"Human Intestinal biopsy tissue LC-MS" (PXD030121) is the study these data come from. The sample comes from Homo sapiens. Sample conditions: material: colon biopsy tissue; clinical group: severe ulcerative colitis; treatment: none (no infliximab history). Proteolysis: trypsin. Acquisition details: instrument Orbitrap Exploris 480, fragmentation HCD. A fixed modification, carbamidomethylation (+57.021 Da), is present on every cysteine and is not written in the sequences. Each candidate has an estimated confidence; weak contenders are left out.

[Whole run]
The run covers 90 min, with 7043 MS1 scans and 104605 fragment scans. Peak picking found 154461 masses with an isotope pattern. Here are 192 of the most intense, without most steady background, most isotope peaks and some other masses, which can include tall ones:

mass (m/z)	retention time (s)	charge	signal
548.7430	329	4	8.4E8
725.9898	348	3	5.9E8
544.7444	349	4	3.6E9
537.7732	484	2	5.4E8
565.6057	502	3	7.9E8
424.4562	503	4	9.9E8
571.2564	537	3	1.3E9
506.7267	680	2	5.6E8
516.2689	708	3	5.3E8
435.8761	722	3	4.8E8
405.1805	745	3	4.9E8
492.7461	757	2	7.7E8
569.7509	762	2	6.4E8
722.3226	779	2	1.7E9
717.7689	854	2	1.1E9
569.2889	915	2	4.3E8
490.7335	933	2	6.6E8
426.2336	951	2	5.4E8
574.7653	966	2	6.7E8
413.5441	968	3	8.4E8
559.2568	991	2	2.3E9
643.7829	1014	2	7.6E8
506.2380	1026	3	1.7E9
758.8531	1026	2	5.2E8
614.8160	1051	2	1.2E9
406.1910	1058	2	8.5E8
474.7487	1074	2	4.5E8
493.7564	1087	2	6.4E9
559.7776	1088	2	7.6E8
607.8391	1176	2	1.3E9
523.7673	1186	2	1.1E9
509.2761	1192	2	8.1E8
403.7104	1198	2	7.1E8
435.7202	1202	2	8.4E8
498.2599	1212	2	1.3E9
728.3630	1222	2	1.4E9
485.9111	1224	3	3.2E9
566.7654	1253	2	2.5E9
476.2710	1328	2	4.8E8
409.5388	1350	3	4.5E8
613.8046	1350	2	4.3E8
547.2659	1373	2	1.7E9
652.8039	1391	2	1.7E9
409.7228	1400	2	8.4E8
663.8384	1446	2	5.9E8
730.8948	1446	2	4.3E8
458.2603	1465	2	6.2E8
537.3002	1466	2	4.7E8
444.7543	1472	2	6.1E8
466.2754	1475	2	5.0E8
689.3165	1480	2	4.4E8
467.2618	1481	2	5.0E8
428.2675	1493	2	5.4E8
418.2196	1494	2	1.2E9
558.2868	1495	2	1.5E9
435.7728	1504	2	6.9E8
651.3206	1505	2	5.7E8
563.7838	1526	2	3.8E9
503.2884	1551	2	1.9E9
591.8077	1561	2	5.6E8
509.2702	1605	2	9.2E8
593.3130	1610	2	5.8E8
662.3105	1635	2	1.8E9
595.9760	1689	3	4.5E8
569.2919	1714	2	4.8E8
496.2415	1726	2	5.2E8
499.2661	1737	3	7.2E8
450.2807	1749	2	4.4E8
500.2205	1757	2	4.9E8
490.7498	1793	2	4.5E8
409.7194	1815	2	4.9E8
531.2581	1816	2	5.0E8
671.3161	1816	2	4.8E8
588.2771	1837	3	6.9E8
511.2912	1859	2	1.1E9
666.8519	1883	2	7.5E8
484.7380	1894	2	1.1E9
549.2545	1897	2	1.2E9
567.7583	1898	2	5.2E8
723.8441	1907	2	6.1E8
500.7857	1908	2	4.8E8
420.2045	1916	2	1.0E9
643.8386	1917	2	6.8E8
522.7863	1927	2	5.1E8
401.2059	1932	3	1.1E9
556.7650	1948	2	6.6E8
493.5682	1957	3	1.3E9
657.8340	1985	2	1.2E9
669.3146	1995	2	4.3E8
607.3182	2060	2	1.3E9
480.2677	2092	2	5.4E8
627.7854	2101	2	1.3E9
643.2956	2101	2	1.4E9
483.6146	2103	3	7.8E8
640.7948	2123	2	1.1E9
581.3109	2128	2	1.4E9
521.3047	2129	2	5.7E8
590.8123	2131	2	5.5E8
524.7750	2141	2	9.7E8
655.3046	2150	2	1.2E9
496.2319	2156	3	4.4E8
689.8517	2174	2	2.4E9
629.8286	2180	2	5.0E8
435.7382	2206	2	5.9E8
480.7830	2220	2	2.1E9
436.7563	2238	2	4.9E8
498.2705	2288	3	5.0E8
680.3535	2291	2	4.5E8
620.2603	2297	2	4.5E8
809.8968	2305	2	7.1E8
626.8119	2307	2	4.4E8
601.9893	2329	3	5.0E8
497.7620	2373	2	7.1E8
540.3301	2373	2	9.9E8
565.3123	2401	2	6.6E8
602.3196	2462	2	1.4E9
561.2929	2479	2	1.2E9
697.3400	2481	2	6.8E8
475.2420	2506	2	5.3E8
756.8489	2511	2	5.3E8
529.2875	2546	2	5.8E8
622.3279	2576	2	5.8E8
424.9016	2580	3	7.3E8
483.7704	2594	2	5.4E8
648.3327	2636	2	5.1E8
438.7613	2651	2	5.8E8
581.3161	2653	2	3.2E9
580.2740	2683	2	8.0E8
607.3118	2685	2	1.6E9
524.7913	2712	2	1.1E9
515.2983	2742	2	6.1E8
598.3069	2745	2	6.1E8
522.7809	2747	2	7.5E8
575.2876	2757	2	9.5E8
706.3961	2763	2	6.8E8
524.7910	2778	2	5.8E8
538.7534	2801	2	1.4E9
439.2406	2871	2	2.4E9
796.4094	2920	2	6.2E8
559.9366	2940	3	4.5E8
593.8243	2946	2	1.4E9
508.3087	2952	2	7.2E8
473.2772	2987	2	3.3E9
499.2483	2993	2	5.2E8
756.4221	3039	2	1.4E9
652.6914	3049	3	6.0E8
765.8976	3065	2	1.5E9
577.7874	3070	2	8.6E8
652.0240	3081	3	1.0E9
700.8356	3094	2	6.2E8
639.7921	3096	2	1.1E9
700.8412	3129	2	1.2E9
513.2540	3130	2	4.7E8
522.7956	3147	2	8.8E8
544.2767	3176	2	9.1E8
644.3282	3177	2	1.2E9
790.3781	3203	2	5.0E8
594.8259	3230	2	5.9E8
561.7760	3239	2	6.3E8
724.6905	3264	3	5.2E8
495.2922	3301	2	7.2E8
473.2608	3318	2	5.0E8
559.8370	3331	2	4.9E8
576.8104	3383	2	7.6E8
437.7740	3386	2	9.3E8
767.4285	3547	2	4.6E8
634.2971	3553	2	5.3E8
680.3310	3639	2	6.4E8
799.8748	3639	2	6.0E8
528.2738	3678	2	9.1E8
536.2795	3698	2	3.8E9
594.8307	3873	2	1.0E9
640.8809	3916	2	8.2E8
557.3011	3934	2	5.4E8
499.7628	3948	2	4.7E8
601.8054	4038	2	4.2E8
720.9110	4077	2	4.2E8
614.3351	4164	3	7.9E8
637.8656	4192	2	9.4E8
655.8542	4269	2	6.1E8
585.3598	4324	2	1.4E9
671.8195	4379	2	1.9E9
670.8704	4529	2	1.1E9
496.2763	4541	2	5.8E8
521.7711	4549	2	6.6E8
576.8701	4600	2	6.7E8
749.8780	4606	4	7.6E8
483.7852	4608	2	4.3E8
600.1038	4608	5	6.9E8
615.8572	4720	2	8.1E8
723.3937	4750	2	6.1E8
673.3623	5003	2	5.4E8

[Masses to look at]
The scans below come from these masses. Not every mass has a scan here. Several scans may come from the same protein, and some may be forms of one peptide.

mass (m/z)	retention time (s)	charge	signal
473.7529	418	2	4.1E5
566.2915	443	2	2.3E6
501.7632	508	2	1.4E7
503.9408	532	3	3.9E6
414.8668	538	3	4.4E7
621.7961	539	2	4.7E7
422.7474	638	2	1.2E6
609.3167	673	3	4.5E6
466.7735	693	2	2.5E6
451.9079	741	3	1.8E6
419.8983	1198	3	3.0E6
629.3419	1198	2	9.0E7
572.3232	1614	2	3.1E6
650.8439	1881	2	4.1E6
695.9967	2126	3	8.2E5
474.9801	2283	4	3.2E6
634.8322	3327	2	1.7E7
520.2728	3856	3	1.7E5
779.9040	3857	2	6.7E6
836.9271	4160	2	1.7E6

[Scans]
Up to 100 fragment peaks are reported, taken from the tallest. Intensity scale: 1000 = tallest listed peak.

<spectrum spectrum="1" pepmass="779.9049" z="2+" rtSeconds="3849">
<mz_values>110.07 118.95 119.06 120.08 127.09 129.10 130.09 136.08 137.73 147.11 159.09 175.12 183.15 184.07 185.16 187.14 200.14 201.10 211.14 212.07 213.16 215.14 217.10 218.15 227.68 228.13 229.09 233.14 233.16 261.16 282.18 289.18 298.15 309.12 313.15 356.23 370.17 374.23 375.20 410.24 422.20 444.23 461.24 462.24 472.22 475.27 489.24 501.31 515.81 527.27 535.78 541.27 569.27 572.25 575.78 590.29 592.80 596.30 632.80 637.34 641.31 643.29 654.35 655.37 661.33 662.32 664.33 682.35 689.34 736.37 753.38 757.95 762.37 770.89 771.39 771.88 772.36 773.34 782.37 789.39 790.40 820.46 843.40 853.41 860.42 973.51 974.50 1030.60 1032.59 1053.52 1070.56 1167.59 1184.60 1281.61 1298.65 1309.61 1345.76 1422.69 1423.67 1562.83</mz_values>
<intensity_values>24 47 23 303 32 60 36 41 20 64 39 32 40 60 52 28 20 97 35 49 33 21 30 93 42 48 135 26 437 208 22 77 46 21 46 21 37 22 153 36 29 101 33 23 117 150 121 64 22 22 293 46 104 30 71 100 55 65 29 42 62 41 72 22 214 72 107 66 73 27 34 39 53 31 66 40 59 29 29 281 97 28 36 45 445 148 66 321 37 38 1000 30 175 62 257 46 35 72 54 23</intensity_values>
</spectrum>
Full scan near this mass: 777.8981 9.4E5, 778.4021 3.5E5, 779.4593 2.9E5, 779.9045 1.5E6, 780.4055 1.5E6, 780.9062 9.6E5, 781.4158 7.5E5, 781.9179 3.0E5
Assignments: 1070.56 y10 | 860.42 y8 | 233.16 a2 | 120.08 imm(F) | 535.78 y10(2+) | 789.39 y7 | 1298.65 y12 | 661.33 y6 | 261.16 b2 | 1184.60 y11 | 375.20 b3 | 475.27 y4 | 973.51 y9 | 229.09 NN internal | 489.24 b4 | 472.22 b4-17 | 569.27 b5-17 | 590.29 y5 | 201.10 NN-28 internal | 218.15 y2 | 289.18 y3 | 771.39 p-17(2+) | 682.35 b6-17 | 596.30 PLAQAD internal | 147.11 y1 | 1281.61 y12-17 | 641.31 y12-17(2+) | 129.10 y1-18 | 772.36 y7-17 | 592.80 y11(2+) | 228.13 IN internal | 183.15 PL-28 internal | 159.09 imm(W) | 410.24 PLAQ internal | 130.09 y1-17 | 843.40 y8-17 | 211.14 PL internal | 753.38 b7-17 | 770.89 p-18(2+) | 422.20 y8-17(2+) | 282.18 PLA internal | 527.27 y10-17(2+)
Best candidate: FINNPLAQADWAAK - 0.99
From: Myosin-9 (MYH9, P35579)

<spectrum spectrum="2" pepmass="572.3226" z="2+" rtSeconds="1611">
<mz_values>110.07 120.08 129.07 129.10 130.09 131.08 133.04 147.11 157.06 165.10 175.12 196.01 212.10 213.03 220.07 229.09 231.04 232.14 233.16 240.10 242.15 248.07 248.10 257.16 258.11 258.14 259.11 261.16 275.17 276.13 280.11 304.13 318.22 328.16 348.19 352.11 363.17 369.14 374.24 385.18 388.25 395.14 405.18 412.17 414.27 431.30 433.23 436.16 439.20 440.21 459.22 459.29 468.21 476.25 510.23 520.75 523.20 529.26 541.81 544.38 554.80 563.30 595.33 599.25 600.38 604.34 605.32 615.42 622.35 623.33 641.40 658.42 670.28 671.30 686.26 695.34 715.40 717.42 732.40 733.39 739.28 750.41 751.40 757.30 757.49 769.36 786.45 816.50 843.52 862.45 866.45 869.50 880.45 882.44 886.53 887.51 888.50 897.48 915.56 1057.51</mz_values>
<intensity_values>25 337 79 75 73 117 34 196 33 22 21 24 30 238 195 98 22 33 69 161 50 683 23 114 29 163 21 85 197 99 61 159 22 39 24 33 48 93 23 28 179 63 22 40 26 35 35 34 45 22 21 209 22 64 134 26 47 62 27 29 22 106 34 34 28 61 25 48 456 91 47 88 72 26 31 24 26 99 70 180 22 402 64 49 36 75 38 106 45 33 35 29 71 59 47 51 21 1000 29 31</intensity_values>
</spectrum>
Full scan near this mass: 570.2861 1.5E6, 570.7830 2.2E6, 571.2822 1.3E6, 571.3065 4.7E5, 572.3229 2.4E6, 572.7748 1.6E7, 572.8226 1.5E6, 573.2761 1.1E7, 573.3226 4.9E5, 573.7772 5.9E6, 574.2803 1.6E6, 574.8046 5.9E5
Assignments: 147.11 y1 | 240.10 b2-18 | 369.14 b3-18 | 658.42 y5 | 129.10 y1-18 | 130.09 y1-17 | 886.53 y7 | 641.40 y5-17 | 757.49 y6 | 431.30 y3 | 544.38 y4 | 258.11 b2 | 869.50 y7-17 | 414.27 y3-17 | 695.34 b6-18 | 318.22 y2 | 468.21 b4-18
Best candidate: EQEVNILK[+43.0058]K - 0.40
From: Myosin-9 (MYH9, P35579), if the peptide is right

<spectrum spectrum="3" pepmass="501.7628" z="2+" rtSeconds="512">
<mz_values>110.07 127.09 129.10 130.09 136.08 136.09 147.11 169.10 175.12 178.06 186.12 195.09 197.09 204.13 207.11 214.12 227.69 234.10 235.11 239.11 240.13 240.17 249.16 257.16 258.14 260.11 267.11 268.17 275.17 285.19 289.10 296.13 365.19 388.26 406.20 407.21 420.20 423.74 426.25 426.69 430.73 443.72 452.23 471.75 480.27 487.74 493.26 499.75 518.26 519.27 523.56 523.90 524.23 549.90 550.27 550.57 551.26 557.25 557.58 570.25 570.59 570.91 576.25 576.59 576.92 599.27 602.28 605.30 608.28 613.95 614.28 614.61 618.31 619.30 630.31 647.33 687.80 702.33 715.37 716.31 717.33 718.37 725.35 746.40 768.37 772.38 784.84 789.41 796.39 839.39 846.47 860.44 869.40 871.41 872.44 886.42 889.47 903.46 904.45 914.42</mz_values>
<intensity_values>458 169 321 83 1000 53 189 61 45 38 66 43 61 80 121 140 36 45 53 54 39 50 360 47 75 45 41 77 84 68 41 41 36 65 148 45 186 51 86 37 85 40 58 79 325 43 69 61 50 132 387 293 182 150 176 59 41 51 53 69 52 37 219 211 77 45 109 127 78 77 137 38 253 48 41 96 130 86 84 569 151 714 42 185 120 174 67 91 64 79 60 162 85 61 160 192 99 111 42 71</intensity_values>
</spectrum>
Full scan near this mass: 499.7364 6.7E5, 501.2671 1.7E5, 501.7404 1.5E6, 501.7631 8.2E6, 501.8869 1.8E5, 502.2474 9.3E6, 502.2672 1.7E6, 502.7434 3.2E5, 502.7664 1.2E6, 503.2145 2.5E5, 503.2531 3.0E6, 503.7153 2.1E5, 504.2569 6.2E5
Assignments: 129.10 y1-18 | 618.31 y5 | 886.42 y7-17 | 147.11 y1 | 772.38 y6-17 | 214.12 b2 | 789.41 y6 | 275.17 y2 | 130.09 y1-17 | 839.39 b7-17 | 258.14 y2-17 | 186.12 a2 | 388.26 y3 | 197.09 b2-17 | 452.23 y7(2+) | 257.16 y2-18 | 443.72 y7-17(2+)
Best candidate: VNK[+43.0058]DDIQK - 0.90
From: Myosin-9 (MYH9, P35579) (or a close relative)

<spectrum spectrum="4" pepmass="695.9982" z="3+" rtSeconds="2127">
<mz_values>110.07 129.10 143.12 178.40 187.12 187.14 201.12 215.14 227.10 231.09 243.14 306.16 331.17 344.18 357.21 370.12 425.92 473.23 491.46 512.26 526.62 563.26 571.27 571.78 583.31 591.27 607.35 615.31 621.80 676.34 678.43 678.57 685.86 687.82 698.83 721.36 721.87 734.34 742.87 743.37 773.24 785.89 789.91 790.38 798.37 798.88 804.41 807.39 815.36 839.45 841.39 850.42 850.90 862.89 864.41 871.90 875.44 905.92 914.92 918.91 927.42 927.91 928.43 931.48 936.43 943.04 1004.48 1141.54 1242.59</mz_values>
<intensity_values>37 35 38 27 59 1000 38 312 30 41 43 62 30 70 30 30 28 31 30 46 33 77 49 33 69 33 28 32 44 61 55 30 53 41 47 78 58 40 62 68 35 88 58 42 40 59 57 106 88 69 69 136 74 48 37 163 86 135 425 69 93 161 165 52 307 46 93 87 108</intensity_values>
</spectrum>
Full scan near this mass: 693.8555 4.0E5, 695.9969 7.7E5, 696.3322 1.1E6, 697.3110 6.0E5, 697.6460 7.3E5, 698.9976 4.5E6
Assignments: 187.14 a2 | 215.14 b2 | 936.43 y15(2+) | 928.43 b8-17 | 871.90 y14(2+) | 927.91 y15-17(2+) | 1242.59 y10 | 807.39 y13(2+) | 927.42 y15-18(2+) | 1004.48 y8 | 1141.54 y9 | 875.44 y7 | 563.26 y4 | 344.18 b3 | 743.37 y12(2+) M+1 | 306.16 y2 | 742.87 y12(2+) | 676.34 y5 | 798.88 y13-17(2+) | 804.41 y6 | 571.27 y9(2+) | 862.89 y14-18(2+) | 698.83 y11-17(2+) | 621.80 y10(2+) | 243.14 LE internal | 798.37 y13-18(2+) | 734.34 y12-17(2+) | 110.07 imm(H) | 473.23 b4
Best candidate: TLEEEAK[+43.0058]THEAQIQEMR - 0.85
From: Myosin-9 (MYH9, P35579)

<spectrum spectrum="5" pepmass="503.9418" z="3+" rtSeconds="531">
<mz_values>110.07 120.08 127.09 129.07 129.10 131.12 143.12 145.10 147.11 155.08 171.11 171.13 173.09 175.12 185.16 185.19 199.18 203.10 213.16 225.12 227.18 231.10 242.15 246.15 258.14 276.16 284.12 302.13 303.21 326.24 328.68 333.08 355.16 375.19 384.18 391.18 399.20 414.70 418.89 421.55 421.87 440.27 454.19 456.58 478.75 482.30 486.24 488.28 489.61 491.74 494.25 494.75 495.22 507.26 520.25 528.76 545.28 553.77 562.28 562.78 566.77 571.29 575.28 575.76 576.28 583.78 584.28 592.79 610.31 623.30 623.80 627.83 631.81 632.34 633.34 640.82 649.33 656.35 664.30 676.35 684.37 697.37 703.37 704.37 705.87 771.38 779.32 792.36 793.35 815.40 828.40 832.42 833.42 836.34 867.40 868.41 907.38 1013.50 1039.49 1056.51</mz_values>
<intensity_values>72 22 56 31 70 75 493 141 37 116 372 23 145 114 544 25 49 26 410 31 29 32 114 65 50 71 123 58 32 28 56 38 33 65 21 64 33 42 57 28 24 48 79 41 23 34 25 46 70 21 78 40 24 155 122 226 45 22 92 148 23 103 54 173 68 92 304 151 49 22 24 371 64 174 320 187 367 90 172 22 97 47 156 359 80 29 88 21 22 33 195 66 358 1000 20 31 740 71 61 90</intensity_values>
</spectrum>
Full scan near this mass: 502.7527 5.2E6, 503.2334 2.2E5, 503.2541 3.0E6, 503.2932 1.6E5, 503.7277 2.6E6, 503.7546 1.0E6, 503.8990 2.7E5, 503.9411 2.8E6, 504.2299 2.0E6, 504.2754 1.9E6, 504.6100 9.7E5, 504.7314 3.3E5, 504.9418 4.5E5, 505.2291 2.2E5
Assignments: 185.16 a2 | 213.16 b2 | 649.33 y11(2+) | 584.28 y10-17(2+) | 528.76 y9(2+) | 828.40 y7 | 640.82 y11-17(2+) | 592.79 y10(2+) | 520.25 y9-17(2+) | 175.12 y1 | 583.78 y10-18(2+) | 1056.51 y9 | 656.35 y5 | 705.87 y12(2+) | 110.07 imm(H) | 276.16 y4-18(2+) | 1039.49 y9-17 | 328.68 y5(2+) | 440.27 y3 | 697.37 y12-17(2+) | 414.70 y7(2+) | 303.21 y2 | 771.38 y6 | 326.24 b3 | 491.74 y8-17(2+)
Best candidate: VLLQGK[+43.0058]GDSEHKR - 0.75
From: Myosin-9 (MYH9, P35579), if the peptide is right

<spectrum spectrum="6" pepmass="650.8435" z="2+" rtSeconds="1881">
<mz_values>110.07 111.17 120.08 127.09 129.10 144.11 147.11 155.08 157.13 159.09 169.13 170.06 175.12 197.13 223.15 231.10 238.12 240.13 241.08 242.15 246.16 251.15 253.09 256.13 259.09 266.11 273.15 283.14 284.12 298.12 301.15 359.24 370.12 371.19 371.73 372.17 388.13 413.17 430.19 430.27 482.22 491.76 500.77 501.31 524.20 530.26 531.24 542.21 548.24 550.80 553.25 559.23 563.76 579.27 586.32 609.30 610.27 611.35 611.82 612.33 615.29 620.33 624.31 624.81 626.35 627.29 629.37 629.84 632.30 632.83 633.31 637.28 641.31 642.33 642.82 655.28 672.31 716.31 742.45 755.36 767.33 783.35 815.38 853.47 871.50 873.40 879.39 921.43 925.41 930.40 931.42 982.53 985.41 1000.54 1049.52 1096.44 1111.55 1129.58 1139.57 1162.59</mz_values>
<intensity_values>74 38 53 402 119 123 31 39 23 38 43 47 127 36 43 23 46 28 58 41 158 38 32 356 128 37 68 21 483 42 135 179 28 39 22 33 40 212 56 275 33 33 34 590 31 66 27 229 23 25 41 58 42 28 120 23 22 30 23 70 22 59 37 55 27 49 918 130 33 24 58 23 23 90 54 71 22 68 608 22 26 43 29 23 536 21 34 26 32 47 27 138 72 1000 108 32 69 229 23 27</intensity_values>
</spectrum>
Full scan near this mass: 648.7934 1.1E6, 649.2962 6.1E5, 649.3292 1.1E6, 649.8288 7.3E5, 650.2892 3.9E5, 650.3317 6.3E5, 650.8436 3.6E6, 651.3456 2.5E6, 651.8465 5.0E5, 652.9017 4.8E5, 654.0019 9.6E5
Assignments: 1000.54 y9 | 629.37 y6 | 742.45 y7 | 501.31 y5 | 871.50 y8 | 284.12 b2-17 | 430.27 y4 | 542.21 b4-17 | 1129.58 y10 | 413.17 b3-17 | 359.24 y3 | 246.16 y2 | 982.53 y9-18 | 301.15 b2 | 259.09 EE internal | 175.12 y1 | 144.11 a1 | 642.33 p-17(2+) | 655.28 b5-17 | 273.15 a2 | 559.23 b4 | 430.19 b3 | 783.35 b6-17 | 242.15 LQ internal | 388.13 EEE internal | 371.19 ELQ internal | 500.77 y9(2+) | 372.17 EEL internal | 925.41 b8-17 | 370.12 EEE-18 internal | 531.24 a4 | 231.10 EE-28 internal | 371.73 y7(2+) | 283.14 b2-18
Best candidate: K[+43.0058]EEELQAALAR - 0.90
From: Myosin-9 (MYH9, P35579) (or a close relative)

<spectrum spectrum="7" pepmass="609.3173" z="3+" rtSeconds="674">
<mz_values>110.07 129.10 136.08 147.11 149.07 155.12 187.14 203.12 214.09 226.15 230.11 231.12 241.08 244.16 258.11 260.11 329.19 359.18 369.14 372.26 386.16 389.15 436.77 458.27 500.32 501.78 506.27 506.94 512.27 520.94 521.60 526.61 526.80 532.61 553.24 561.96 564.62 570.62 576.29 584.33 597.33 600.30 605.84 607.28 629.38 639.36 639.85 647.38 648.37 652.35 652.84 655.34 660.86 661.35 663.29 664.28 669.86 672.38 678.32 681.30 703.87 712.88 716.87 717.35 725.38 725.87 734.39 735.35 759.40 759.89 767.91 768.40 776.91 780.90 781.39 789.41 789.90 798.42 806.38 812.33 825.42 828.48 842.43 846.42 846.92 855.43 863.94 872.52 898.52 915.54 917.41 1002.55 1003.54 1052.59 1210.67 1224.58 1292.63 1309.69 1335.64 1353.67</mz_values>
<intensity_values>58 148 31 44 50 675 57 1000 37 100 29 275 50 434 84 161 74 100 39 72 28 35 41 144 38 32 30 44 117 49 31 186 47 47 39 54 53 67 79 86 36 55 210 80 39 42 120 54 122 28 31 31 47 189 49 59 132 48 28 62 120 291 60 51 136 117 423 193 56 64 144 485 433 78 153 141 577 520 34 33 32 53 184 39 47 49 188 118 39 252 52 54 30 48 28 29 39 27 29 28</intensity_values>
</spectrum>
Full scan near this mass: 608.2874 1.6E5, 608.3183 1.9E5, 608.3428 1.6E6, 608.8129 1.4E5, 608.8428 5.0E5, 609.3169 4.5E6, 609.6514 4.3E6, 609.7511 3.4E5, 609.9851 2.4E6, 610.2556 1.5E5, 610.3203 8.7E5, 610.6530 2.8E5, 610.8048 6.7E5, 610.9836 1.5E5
Assignments: 203.12 a2 | 789.90 y13-17(2+) | 798.42 y13(2+) | 244.16 y2 | 734.39 y12(2+) | 231.12 b2 | 915.54 y7 | 605.84 y10(2+) | 661.35 y11-17(2+) | 863.94 y14(2+) | 260.11 MQ internal | 129.10 y1-18 | 458.27 y7(2+) | 789.41 y13-18(2+) | 725.38 y12-18(2+) | 669.86 y11(2+) | 725.87 y12-17(2+) | 359.18 b3 | 226.15 y2-18 | 258.11 QE internal | 576.29 y14(3+) | 372.26 y3 | 110.07 imm(H) | 647.38 y5 | 855.43 y14-17(2+) | 672.38 PK[+43.0058]FQK internal | 1052.59 y8 | 532.61 y13(3+) | 526.80 y8(2+) | 660.86 y11-18(2+) | 147.11 y1 | 898.52 y7-17 | 500.32 y4 | 597.33 y10-17(2+) | 389.15 MQE internal | 230.11 QE-28 internal | 386.16 QEQ internal | 1210.67 y10
Best candidate: VMQEQGTHPK[+43.0058]FQKPK - 0.85
From: Myosin-9 (MYH9, P35579)

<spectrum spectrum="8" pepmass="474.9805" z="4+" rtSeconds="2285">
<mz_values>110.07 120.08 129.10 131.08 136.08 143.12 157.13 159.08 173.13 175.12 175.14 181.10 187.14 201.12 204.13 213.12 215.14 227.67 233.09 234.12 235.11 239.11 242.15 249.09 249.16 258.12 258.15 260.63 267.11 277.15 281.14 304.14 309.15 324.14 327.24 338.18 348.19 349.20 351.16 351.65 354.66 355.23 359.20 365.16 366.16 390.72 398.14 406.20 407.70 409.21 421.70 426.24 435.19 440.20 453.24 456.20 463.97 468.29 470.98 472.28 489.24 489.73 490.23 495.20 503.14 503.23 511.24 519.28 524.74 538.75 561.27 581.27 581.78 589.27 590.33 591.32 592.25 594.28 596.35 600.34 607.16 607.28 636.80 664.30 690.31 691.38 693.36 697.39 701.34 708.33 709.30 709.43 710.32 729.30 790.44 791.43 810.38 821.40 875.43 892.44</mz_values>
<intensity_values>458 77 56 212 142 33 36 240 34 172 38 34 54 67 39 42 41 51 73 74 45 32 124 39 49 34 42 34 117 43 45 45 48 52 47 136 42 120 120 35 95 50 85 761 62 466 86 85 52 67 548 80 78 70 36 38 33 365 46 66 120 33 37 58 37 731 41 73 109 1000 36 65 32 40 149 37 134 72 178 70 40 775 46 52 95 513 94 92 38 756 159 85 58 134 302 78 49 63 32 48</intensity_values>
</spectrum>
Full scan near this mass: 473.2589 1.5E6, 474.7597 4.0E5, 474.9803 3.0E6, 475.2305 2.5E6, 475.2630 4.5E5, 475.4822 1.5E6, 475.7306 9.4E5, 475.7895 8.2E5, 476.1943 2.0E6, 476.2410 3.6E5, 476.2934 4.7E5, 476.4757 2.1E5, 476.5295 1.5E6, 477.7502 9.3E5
Assignments: 538.75 b9(2+) | 607.28 y5 | 365.16 b6(2+) | 708.33 y6 | 503.23 b8(2+) | 421.70 b7(2+) | 110.07 imm(H) | 175.12 y1 | 136.08 imm(Y) | 338.18 y2 | 729.30 b6 | 592.25 b5 | 267.11 b2 | 354.66 y6(2+) | 690.31 y6-18 | 398.14 b3 | 409.21 y3 | 821.40 y7 | 495.20 b4 | 187.14 IT-28 internal | 892.44 y8 | 636.80 b11-18(2+) | 304.14 y5(2+) | 277.15 IY internal | 348.19 IYA internal | 215.14 IT internal | 589.27 y5-18 | 249.09 b2-18 | 875.43 y8-17 | 239.11 a2
Best candidate: HEMPPHIYAITDT[-18.0106]AYR - 0.50; else HEMPPHIYAITD[-18.0106]TAYR - 0.40
From: Myosin-9 (MYH9, P35579)

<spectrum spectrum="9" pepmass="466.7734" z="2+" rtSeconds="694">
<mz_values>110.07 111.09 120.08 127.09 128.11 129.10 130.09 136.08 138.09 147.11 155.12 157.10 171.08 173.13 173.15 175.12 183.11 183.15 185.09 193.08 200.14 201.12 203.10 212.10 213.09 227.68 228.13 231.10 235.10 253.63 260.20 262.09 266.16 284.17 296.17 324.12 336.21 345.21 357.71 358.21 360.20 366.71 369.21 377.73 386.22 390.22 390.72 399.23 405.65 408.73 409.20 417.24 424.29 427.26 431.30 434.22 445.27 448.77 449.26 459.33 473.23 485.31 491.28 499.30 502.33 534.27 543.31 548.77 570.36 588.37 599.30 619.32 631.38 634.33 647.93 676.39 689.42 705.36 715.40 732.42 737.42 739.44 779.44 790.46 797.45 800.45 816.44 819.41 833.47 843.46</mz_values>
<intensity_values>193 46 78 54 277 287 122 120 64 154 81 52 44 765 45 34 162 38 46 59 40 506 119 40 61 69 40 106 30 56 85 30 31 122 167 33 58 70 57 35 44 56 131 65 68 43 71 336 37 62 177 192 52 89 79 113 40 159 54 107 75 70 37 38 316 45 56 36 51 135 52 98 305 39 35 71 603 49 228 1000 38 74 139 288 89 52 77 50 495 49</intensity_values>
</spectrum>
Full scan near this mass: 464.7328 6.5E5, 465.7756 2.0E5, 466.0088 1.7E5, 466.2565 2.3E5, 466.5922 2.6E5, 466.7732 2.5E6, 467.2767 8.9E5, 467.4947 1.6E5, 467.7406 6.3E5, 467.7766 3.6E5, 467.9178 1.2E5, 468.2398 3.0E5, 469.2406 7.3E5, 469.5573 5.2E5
Assignments: 732.42 y6 | 173.13 a2 | 201.12 b2 | 833.47 y7 | 502.33 y4 | 631.38 y5 | 129.10 y1-18 | 715.40 y6-17 | 417.24 y7(2+) | 183.11 b2-18 | 147.11 y1 | 130.09 y1-17 | 203.10 TT internal | 231.10 TE internal | 260.20 y2 | 431.30 y3 | 816.44 y7-17 | 473.23 TEAK[+43.0058] internal | 485.31 y4-17 | 408.73 y7-17(2+) | 213.09 TE-18 internal | 357.71 y6-18(2+) | 366.71 y6(2+) | 185.09 TT-18 internal | 358.21 y6-17(2+)
Best candidate: VTTEAK[+43.0058]LK - 0.90
From: Myosin-9 (MYH9, P35579)

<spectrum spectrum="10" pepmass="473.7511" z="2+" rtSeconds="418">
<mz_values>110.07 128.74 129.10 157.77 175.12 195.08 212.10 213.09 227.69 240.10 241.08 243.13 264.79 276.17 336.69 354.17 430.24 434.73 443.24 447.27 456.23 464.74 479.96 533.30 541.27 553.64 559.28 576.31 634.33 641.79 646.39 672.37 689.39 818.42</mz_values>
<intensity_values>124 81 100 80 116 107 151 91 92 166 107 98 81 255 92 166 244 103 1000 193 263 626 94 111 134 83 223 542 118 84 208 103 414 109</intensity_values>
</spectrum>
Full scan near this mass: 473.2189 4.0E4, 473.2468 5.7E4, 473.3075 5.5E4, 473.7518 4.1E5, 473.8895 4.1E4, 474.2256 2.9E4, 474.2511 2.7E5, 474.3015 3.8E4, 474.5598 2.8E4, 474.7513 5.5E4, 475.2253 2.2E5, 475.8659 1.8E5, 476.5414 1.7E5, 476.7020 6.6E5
Assignments: 464.74 p-18(2+) | 576.31 y4 | 689.39 y5 | 276.17 y2 | 430.24 y3-17 | 559.28 y4-17 | 447.27 y3 | 354.17 b3-17 | 240.10 b2-18 | 175.12 y1 | 818.42 y6 | 241.08 b2-17 | 672.37 y5-17 | 243.13 EL internal | 336.69 y5-17(2+)
Best candidate: QELEK[+43.0058]TR - 0.90
From: Myosin-9 (MYH9, P35579) (or a close relative)

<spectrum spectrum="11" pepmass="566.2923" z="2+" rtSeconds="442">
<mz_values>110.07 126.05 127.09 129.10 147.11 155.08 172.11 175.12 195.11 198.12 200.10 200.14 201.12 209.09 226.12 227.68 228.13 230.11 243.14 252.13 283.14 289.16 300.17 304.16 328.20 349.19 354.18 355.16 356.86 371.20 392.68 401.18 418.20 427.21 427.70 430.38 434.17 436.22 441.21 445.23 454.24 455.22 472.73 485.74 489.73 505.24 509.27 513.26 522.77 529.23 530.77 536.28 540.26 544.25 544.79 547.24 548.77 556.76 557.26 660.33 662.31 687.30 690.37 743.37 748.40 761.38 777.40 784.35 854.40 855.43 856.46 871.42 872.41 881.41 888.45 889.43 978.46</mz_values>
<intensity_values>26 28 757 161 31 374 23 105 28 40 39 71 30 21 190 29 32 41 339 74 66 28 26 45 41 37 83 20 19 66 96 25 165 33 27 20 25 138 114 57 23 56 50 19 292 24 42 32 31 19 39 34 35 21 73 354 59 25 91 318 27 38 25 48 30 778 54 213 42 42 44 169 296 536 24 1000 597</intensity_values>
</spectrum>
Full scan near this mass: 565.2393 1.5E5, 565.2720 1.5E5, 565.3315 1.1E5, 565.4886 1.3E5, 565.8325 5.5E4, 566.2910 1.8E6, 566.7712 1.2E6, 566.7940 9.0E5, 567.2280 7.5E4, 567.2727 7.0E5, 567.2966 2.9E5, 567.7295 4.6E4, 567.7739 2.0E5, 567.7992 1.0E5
Assignments: 889.43 y7 | 761.38 y6 | 547.24 y4 | 243.14 b2 | 660.33 y5 | 872.41 y7-17 | 226.12 b2-17 | 871.42 y7-18 | 418.20 y3 | 436.22 y7-18(2+) | 175.12 y1 | 354.18 b3-17 | 371.20 b3 | 445.23 y7(2+) | 455.22 b4-17 | 743.37 y6-18 | 304.16 y2 | 230.11 QT internal | 530.77 y8(2+) | 300.17 K[+43.0058]Q internal | 401.18 y3-17 | 454.24 b4-18 | 529.23 y4-18
Best candidate: AK[+43.0058]QTLENER - 0.85
From: Myosin-9 (MYH9, P35579)

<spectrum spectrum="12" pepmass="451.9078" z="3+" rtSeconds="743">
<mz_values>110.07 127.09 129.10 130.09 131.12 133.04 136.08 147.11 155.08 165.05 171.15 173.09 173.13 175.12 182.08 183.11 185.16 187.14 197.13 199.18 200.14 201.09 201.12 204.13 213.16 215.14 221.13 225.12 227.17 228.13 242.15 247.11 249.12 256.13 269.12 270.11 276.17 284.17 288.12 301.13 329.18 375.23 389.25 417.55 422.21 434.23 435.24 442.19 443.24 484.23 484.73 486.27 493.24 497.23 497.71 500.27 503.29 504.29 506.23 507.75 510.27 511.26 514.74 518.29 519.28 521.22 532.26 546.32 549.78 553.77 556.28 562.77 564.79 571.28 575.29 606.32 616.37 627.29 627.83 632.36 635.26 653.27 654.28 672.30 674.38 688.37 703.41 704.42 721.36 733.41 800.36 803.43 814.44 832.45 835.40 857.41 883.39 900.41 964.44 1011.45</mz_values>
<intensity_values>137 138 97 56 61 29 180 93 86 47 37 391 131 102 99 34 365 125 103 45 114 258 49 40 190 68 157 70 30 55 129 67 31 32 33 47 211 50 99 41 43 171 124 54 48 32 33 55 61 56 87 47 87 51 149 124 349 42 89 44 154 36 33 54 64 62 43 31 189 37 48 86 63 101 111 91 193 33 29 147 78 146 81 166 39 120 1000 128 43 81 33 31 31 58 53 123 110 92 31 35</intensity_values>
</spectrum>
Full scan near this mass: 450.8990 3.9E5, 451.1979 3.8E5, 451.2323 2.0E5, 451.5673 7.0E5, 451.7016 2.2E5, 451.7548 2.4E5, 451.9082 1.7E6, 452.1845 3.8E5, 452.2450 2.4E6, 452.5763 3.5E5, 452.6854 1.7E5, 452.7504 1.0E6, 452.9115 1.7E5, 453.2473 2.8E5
Assignments: 185.16 a2 | 213.16 b2 | 672.30 y6 | 110.07 imm(H) | 883.39 y8-17 | 571.28 y10(2+) | 129.10 y1-18 | 147.11 y1 | 900.41 y8 | 506.23 y9-17(2+) | 562.77 y10-17(2+) | 654.28 y6-18 | 130.09 y1-17 | 442.19 y8-17(2+) | 284.17 y2 | 1011.45 y9-17 | 514.74 y9(2+) | 627.83 y11(2+)
Best candidate: VLLQGK[+43.0058]GDSEHK - 0.85
From: Myosin-9 (MYH9, P35579)

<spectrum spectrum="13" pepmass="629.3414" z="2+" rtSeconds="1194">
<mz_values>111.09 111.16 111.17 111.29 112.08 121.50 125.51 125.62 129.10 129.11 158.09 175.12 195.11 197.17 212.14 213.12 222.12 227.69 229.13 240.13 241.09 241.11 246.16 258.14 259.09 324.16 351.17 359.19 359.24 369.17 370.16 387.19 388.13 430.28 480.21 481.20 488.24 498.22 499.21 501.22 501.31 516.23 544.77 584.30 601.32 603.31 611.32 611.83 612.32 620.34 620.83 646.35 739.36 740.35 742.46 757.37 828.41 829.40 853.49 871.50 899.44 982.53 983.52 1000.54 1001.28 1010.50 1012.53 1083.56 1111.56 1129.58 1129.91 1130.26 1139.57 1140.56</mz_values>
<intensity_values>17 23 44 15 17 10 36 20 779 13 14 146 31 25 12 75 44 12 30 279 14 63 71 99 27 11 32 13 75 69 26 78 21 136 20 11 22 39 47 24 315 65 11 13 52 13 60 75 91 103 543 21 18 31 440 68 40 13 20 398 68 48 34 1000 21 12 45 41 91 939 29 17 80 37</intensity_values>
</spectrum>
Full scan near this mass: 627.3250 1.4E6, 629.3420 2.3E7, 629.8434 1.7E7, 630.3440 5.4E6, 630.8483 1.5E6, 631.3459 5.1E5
Relative to scan 6, the neutral mass is about 43.00 Da lighter. Recurring here: that scan's y2, y3, y4, y5, y7, y8, y9 and y10. Moved by the same mass: scan 6's b2 to 258.14, b3 to 387.19, b4 to 516.23.
Assignments: 1000.54 y9 | 1129.58 y10 | 620.83 p-17(2+) | 742.46 y7 | 871.50 y8 | 501.31 y5 | 240.13 b2-18 | 175.12 y1 | 430.28 y4 | 620.34 p-18(2+) | 258.14 b2 | 1111.56 y10-18 | 387.19 b3 | 359.24 y3 | 246.16 y2 | 369.17 b3-18 | 757.37 b6 | 899.44 b8 | 516.23 b4 | 982.53 y9-18 | 499.21 b4-17 | 1012.53 b9 | 1083.56 b10 | 828.41 b7 | 498.22 b4-18 | 983.52 y9-17 | 740.35 b6-17 | 229.13 y2-17 | 259.09 EE internal | 370.16 b3-17 | 488.24 a4 | 388.13 EEE internal | 853.49 y8-18 | 739.36 b6-18 | 158.09 y1-17 | 359.19 a3 | 129.11 imm(R)
Best candidate: KEEELQAALAR - 0.99
From: Myosin-9 (MYH9, P35579) (or a close relative)

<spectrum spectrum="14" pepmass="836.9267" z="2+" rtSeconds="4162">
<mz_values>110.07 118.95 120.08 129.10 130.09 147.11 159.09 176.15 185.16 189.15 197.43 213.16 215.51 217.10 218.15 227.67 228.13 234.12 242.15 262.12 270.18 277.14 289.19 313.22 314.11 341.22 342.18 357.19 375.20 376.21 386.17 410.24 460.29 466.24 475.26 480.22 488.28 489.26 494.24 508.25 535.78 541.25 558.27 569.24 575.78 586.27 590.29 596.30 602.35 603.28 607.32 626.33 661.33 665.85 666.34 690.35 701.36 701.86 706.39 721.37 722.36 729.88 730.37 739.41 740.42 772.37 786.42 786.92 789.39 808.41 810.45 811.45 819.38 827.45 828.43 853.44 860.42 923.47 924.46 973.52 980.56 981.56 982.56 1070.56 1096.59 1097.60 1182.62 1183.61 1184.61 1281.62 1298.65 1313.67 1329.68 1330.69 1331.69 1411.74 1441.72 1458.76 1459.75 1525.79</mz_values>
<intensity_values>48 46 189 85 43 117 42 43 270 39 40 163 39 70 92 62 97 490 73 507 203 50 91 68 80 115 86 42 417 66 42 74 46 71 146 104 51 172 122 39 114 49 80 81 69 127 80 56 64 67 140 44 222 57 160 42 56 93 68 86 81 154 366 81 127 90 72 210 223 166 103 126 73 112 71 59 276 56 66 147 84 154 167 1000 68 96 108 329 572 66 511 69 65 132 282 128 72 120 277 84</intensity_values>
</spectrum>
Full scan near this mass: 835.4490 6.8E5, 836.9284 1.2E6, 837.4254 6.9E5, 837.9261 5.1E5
Against scan 1, the neutral mass is about 114.04 Da heavier. The peaks in common include that scan's y5, y6, y7, y9, y10, y10(2+), y11 and y12. Moved by the same mass: scan 1's b2 to 375.20 (b3 here), b4 to 603.28 (b5 here).
Assignments: 1070.56 y10 | 1184.61 y11 | 1298.65 y12 | 262.12 b2 | 234.12 a2 | 375.20 b3 | 789.39 y7 | 661.33 y6 | 120.08 imm(F) | 973.52 y9 | 475.26 y4 | 1411.74 y13 | 586.27 b5-17 | 147.11 y1 | 535.78 y10(2+) | 228.13 IN internal | 218.15 y2 | 289.19 y3 | 342.18 INN internal | 129.10 y1-18 | 590.29 y5 | 410.24 PLAQ internal | 603.28 b5 | 1281.62 y12-17 | 596.30 PLAQAD internal | 130.09 y1-17 | 159.09 imm(W) | 357.19 b3-18
Best candidate: NFINNPLAQADWAAK - 0.99
From: Myosin-9 (MYH9, P35579)

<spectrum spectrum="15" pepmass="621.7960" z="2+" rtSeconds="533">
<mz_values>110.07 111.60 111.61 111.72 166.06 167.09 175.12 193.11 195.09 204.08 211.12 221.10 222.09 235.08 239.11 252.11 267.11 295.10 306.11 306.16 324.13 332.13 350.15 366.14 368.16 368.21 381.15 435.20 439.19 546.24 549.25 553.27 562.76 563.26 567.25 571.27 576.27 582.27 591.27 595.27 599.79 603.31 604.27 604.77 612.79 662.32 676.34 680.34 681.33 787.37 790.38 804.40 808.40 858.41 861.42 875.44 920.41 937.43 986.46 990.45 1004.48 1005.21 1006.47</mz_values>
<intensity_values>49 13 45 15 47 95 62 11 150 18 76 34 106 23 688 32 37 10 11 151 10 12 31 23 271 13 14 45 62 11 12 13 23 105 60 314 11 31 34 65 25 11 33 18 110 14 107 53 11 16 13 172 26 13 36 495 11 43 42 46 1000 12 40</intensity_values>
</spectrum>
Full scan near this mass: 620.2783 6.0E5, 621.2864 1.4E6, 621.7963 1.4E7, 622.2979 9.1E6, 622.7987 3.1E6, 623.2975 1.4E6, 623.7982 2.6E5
Compared with scan 4, this peptide measures about 843.40 Da lighter. Recurring here: that scan's y2, y4, y5, y6, y7, y8 and y9(2+).
Assignments: 1004.48 y8 | 239.11 b2 | 875.44 y7 | 571.27 y9(2+) | 368.16 b3 | 804.40 y6 | 306.16 y2 | 612.79 p-18(2+) | 676.34 y5 | 563.26 y4 | 211.12 a2 | 175.12 y1 | 439.19 b4 | 567.25 b5 | 680.34 b6 | 110.07 imm(H) | 435.20 y3 | 937.43 b8 | 986.46 y8-18 | 267.11 HE internal | 221.10 b2-18 | 350.15 b3-18 | 562.76 y9-17(2+) | 787.37 y6-17 | 662.32 b6-18 | 858.41 y7-17 | 790.38 b7-18 | 920.41 b8-17 | 546.24 y4-17
Best candidate: THEAQIQEMR - 0.99
From: Myosin-9 (MYH9, P35579)

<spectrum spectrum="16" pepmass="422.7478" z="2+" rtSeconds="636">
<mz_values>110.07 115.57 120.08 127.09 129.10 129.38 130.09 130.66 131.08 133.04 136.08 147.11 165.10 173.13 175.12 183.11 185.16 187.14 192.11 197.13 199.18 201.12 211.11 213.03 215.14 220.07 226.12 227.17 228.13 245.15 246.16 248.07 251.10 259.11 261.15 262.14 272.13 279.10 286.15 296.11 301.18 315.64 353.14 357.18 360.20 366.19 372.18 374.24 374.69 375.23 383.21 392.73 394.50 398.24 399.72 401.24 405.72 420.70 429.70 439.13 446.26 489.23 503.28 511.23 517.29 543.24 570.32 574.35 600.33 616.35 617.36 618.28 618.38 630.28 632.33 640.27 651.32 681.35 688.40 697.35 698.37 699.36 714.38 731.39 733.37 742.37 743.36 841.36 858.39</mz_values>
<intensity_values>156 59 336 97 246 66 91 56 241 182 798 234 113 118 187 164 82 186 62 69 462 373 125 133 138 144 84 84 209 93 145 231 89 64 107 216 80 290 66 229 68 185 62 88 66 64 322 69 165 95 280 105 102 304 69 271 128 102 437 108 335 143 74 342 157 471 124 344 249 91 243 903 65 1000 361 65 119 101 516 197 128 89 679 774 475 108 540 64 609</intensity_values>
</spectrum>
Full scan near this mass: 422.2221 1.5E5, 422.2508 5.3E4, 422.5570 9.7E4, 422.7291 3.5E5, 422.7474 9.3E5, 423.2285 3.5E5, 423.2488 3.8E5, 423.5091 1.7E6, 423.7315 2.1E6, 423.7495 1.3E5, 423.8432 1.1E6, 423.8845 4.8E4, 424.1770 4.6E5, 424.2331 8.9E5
Assignments: 731.39 y6 | 714.38 y6-17 | 446.26 y4 | 600.33 y5-17 | 129.10 y1-18 | 617.36 y5 | 147.11 y1 | 262.14 y2 | 228.13 b2 | 698.37 b6 | 211.11 b2-17 | 681.35 b6-17 | 375.23 y3 | 130.09 y1-17
Best candidate: INK[+43.0058]ALDK - 0.90
From: Myosin-9 (MYH9, P35579)

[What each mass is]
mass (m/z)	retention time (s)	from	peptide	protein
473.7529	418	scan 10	QELEK[+43.0058]TR	MYH9 (or a close relative)
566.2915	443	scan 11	AK[+43.0058]QTLENER	MYH9
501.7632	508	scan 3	VNK[+43.0058]DDIQK	MYH9 (or a close relative)
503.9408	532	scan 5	VLLQGK[+43.0058]GDSEHKR (uncertain)	MYH9, if the peptide is right
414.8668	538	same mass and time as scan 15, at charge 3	THEAQIQEMR	MYH9
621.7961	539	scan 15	THEAQIQEMR	MYH9
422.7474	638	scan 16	INK[+43.0058]ALDK	MYH9
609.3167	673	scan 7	VMQEQGTHPK[+43.0058]FQKPK	MYH9
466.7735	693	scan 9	VTTEAK[+43.0058]LK	MYH9
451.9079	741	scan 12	VLLQGK[+43.0058]GDSEHK	MYH9
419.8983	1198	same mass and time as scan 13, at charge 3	KEEELQAALAR	MYH9 (or a close relative)
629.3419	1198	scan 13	KEEELQAALAR	MYH9 (or a close relative)
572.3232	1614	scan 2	EQEVNILK[+43.0058]K (only a guess)	MYH9, if the peptide is right
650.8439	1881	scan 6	K[+43.0058]EEELQAALAR	MYH9 (or a close relative)
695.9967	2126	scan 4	TLEEEAK[+43.0058]THEAQIQEMR	MYH9
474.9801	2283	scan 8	HEMPPHIYAITDT[-18.0106]AYR (site uncertain)	MYH9
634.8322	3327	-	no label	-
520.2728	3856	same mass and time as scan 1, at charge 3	FINNPLAQADWAAK	MYH9
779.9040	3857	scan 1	FINNPLAQADWAAK	MYH9
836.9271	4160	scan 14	NFINNPLAQADWAAK	MYH9

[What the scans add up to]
- Scans 1, 3, 4, 6, 7, 8, 9, 10, 11, 12, 13, 14, 15 and 16: 13 peptides of Myosin-9 (MYH9, P35579). These scans cover residues 15-29, 67-74, 144-159, 433-439, 546-560, 967-974, 1044-1050, 1081-1091, 1175-1191, 1218-1226 and 1235-1246 of its 1960 residues. 3 of the peptides could also come from a close relative. Scans 2 and 5 may belong here too.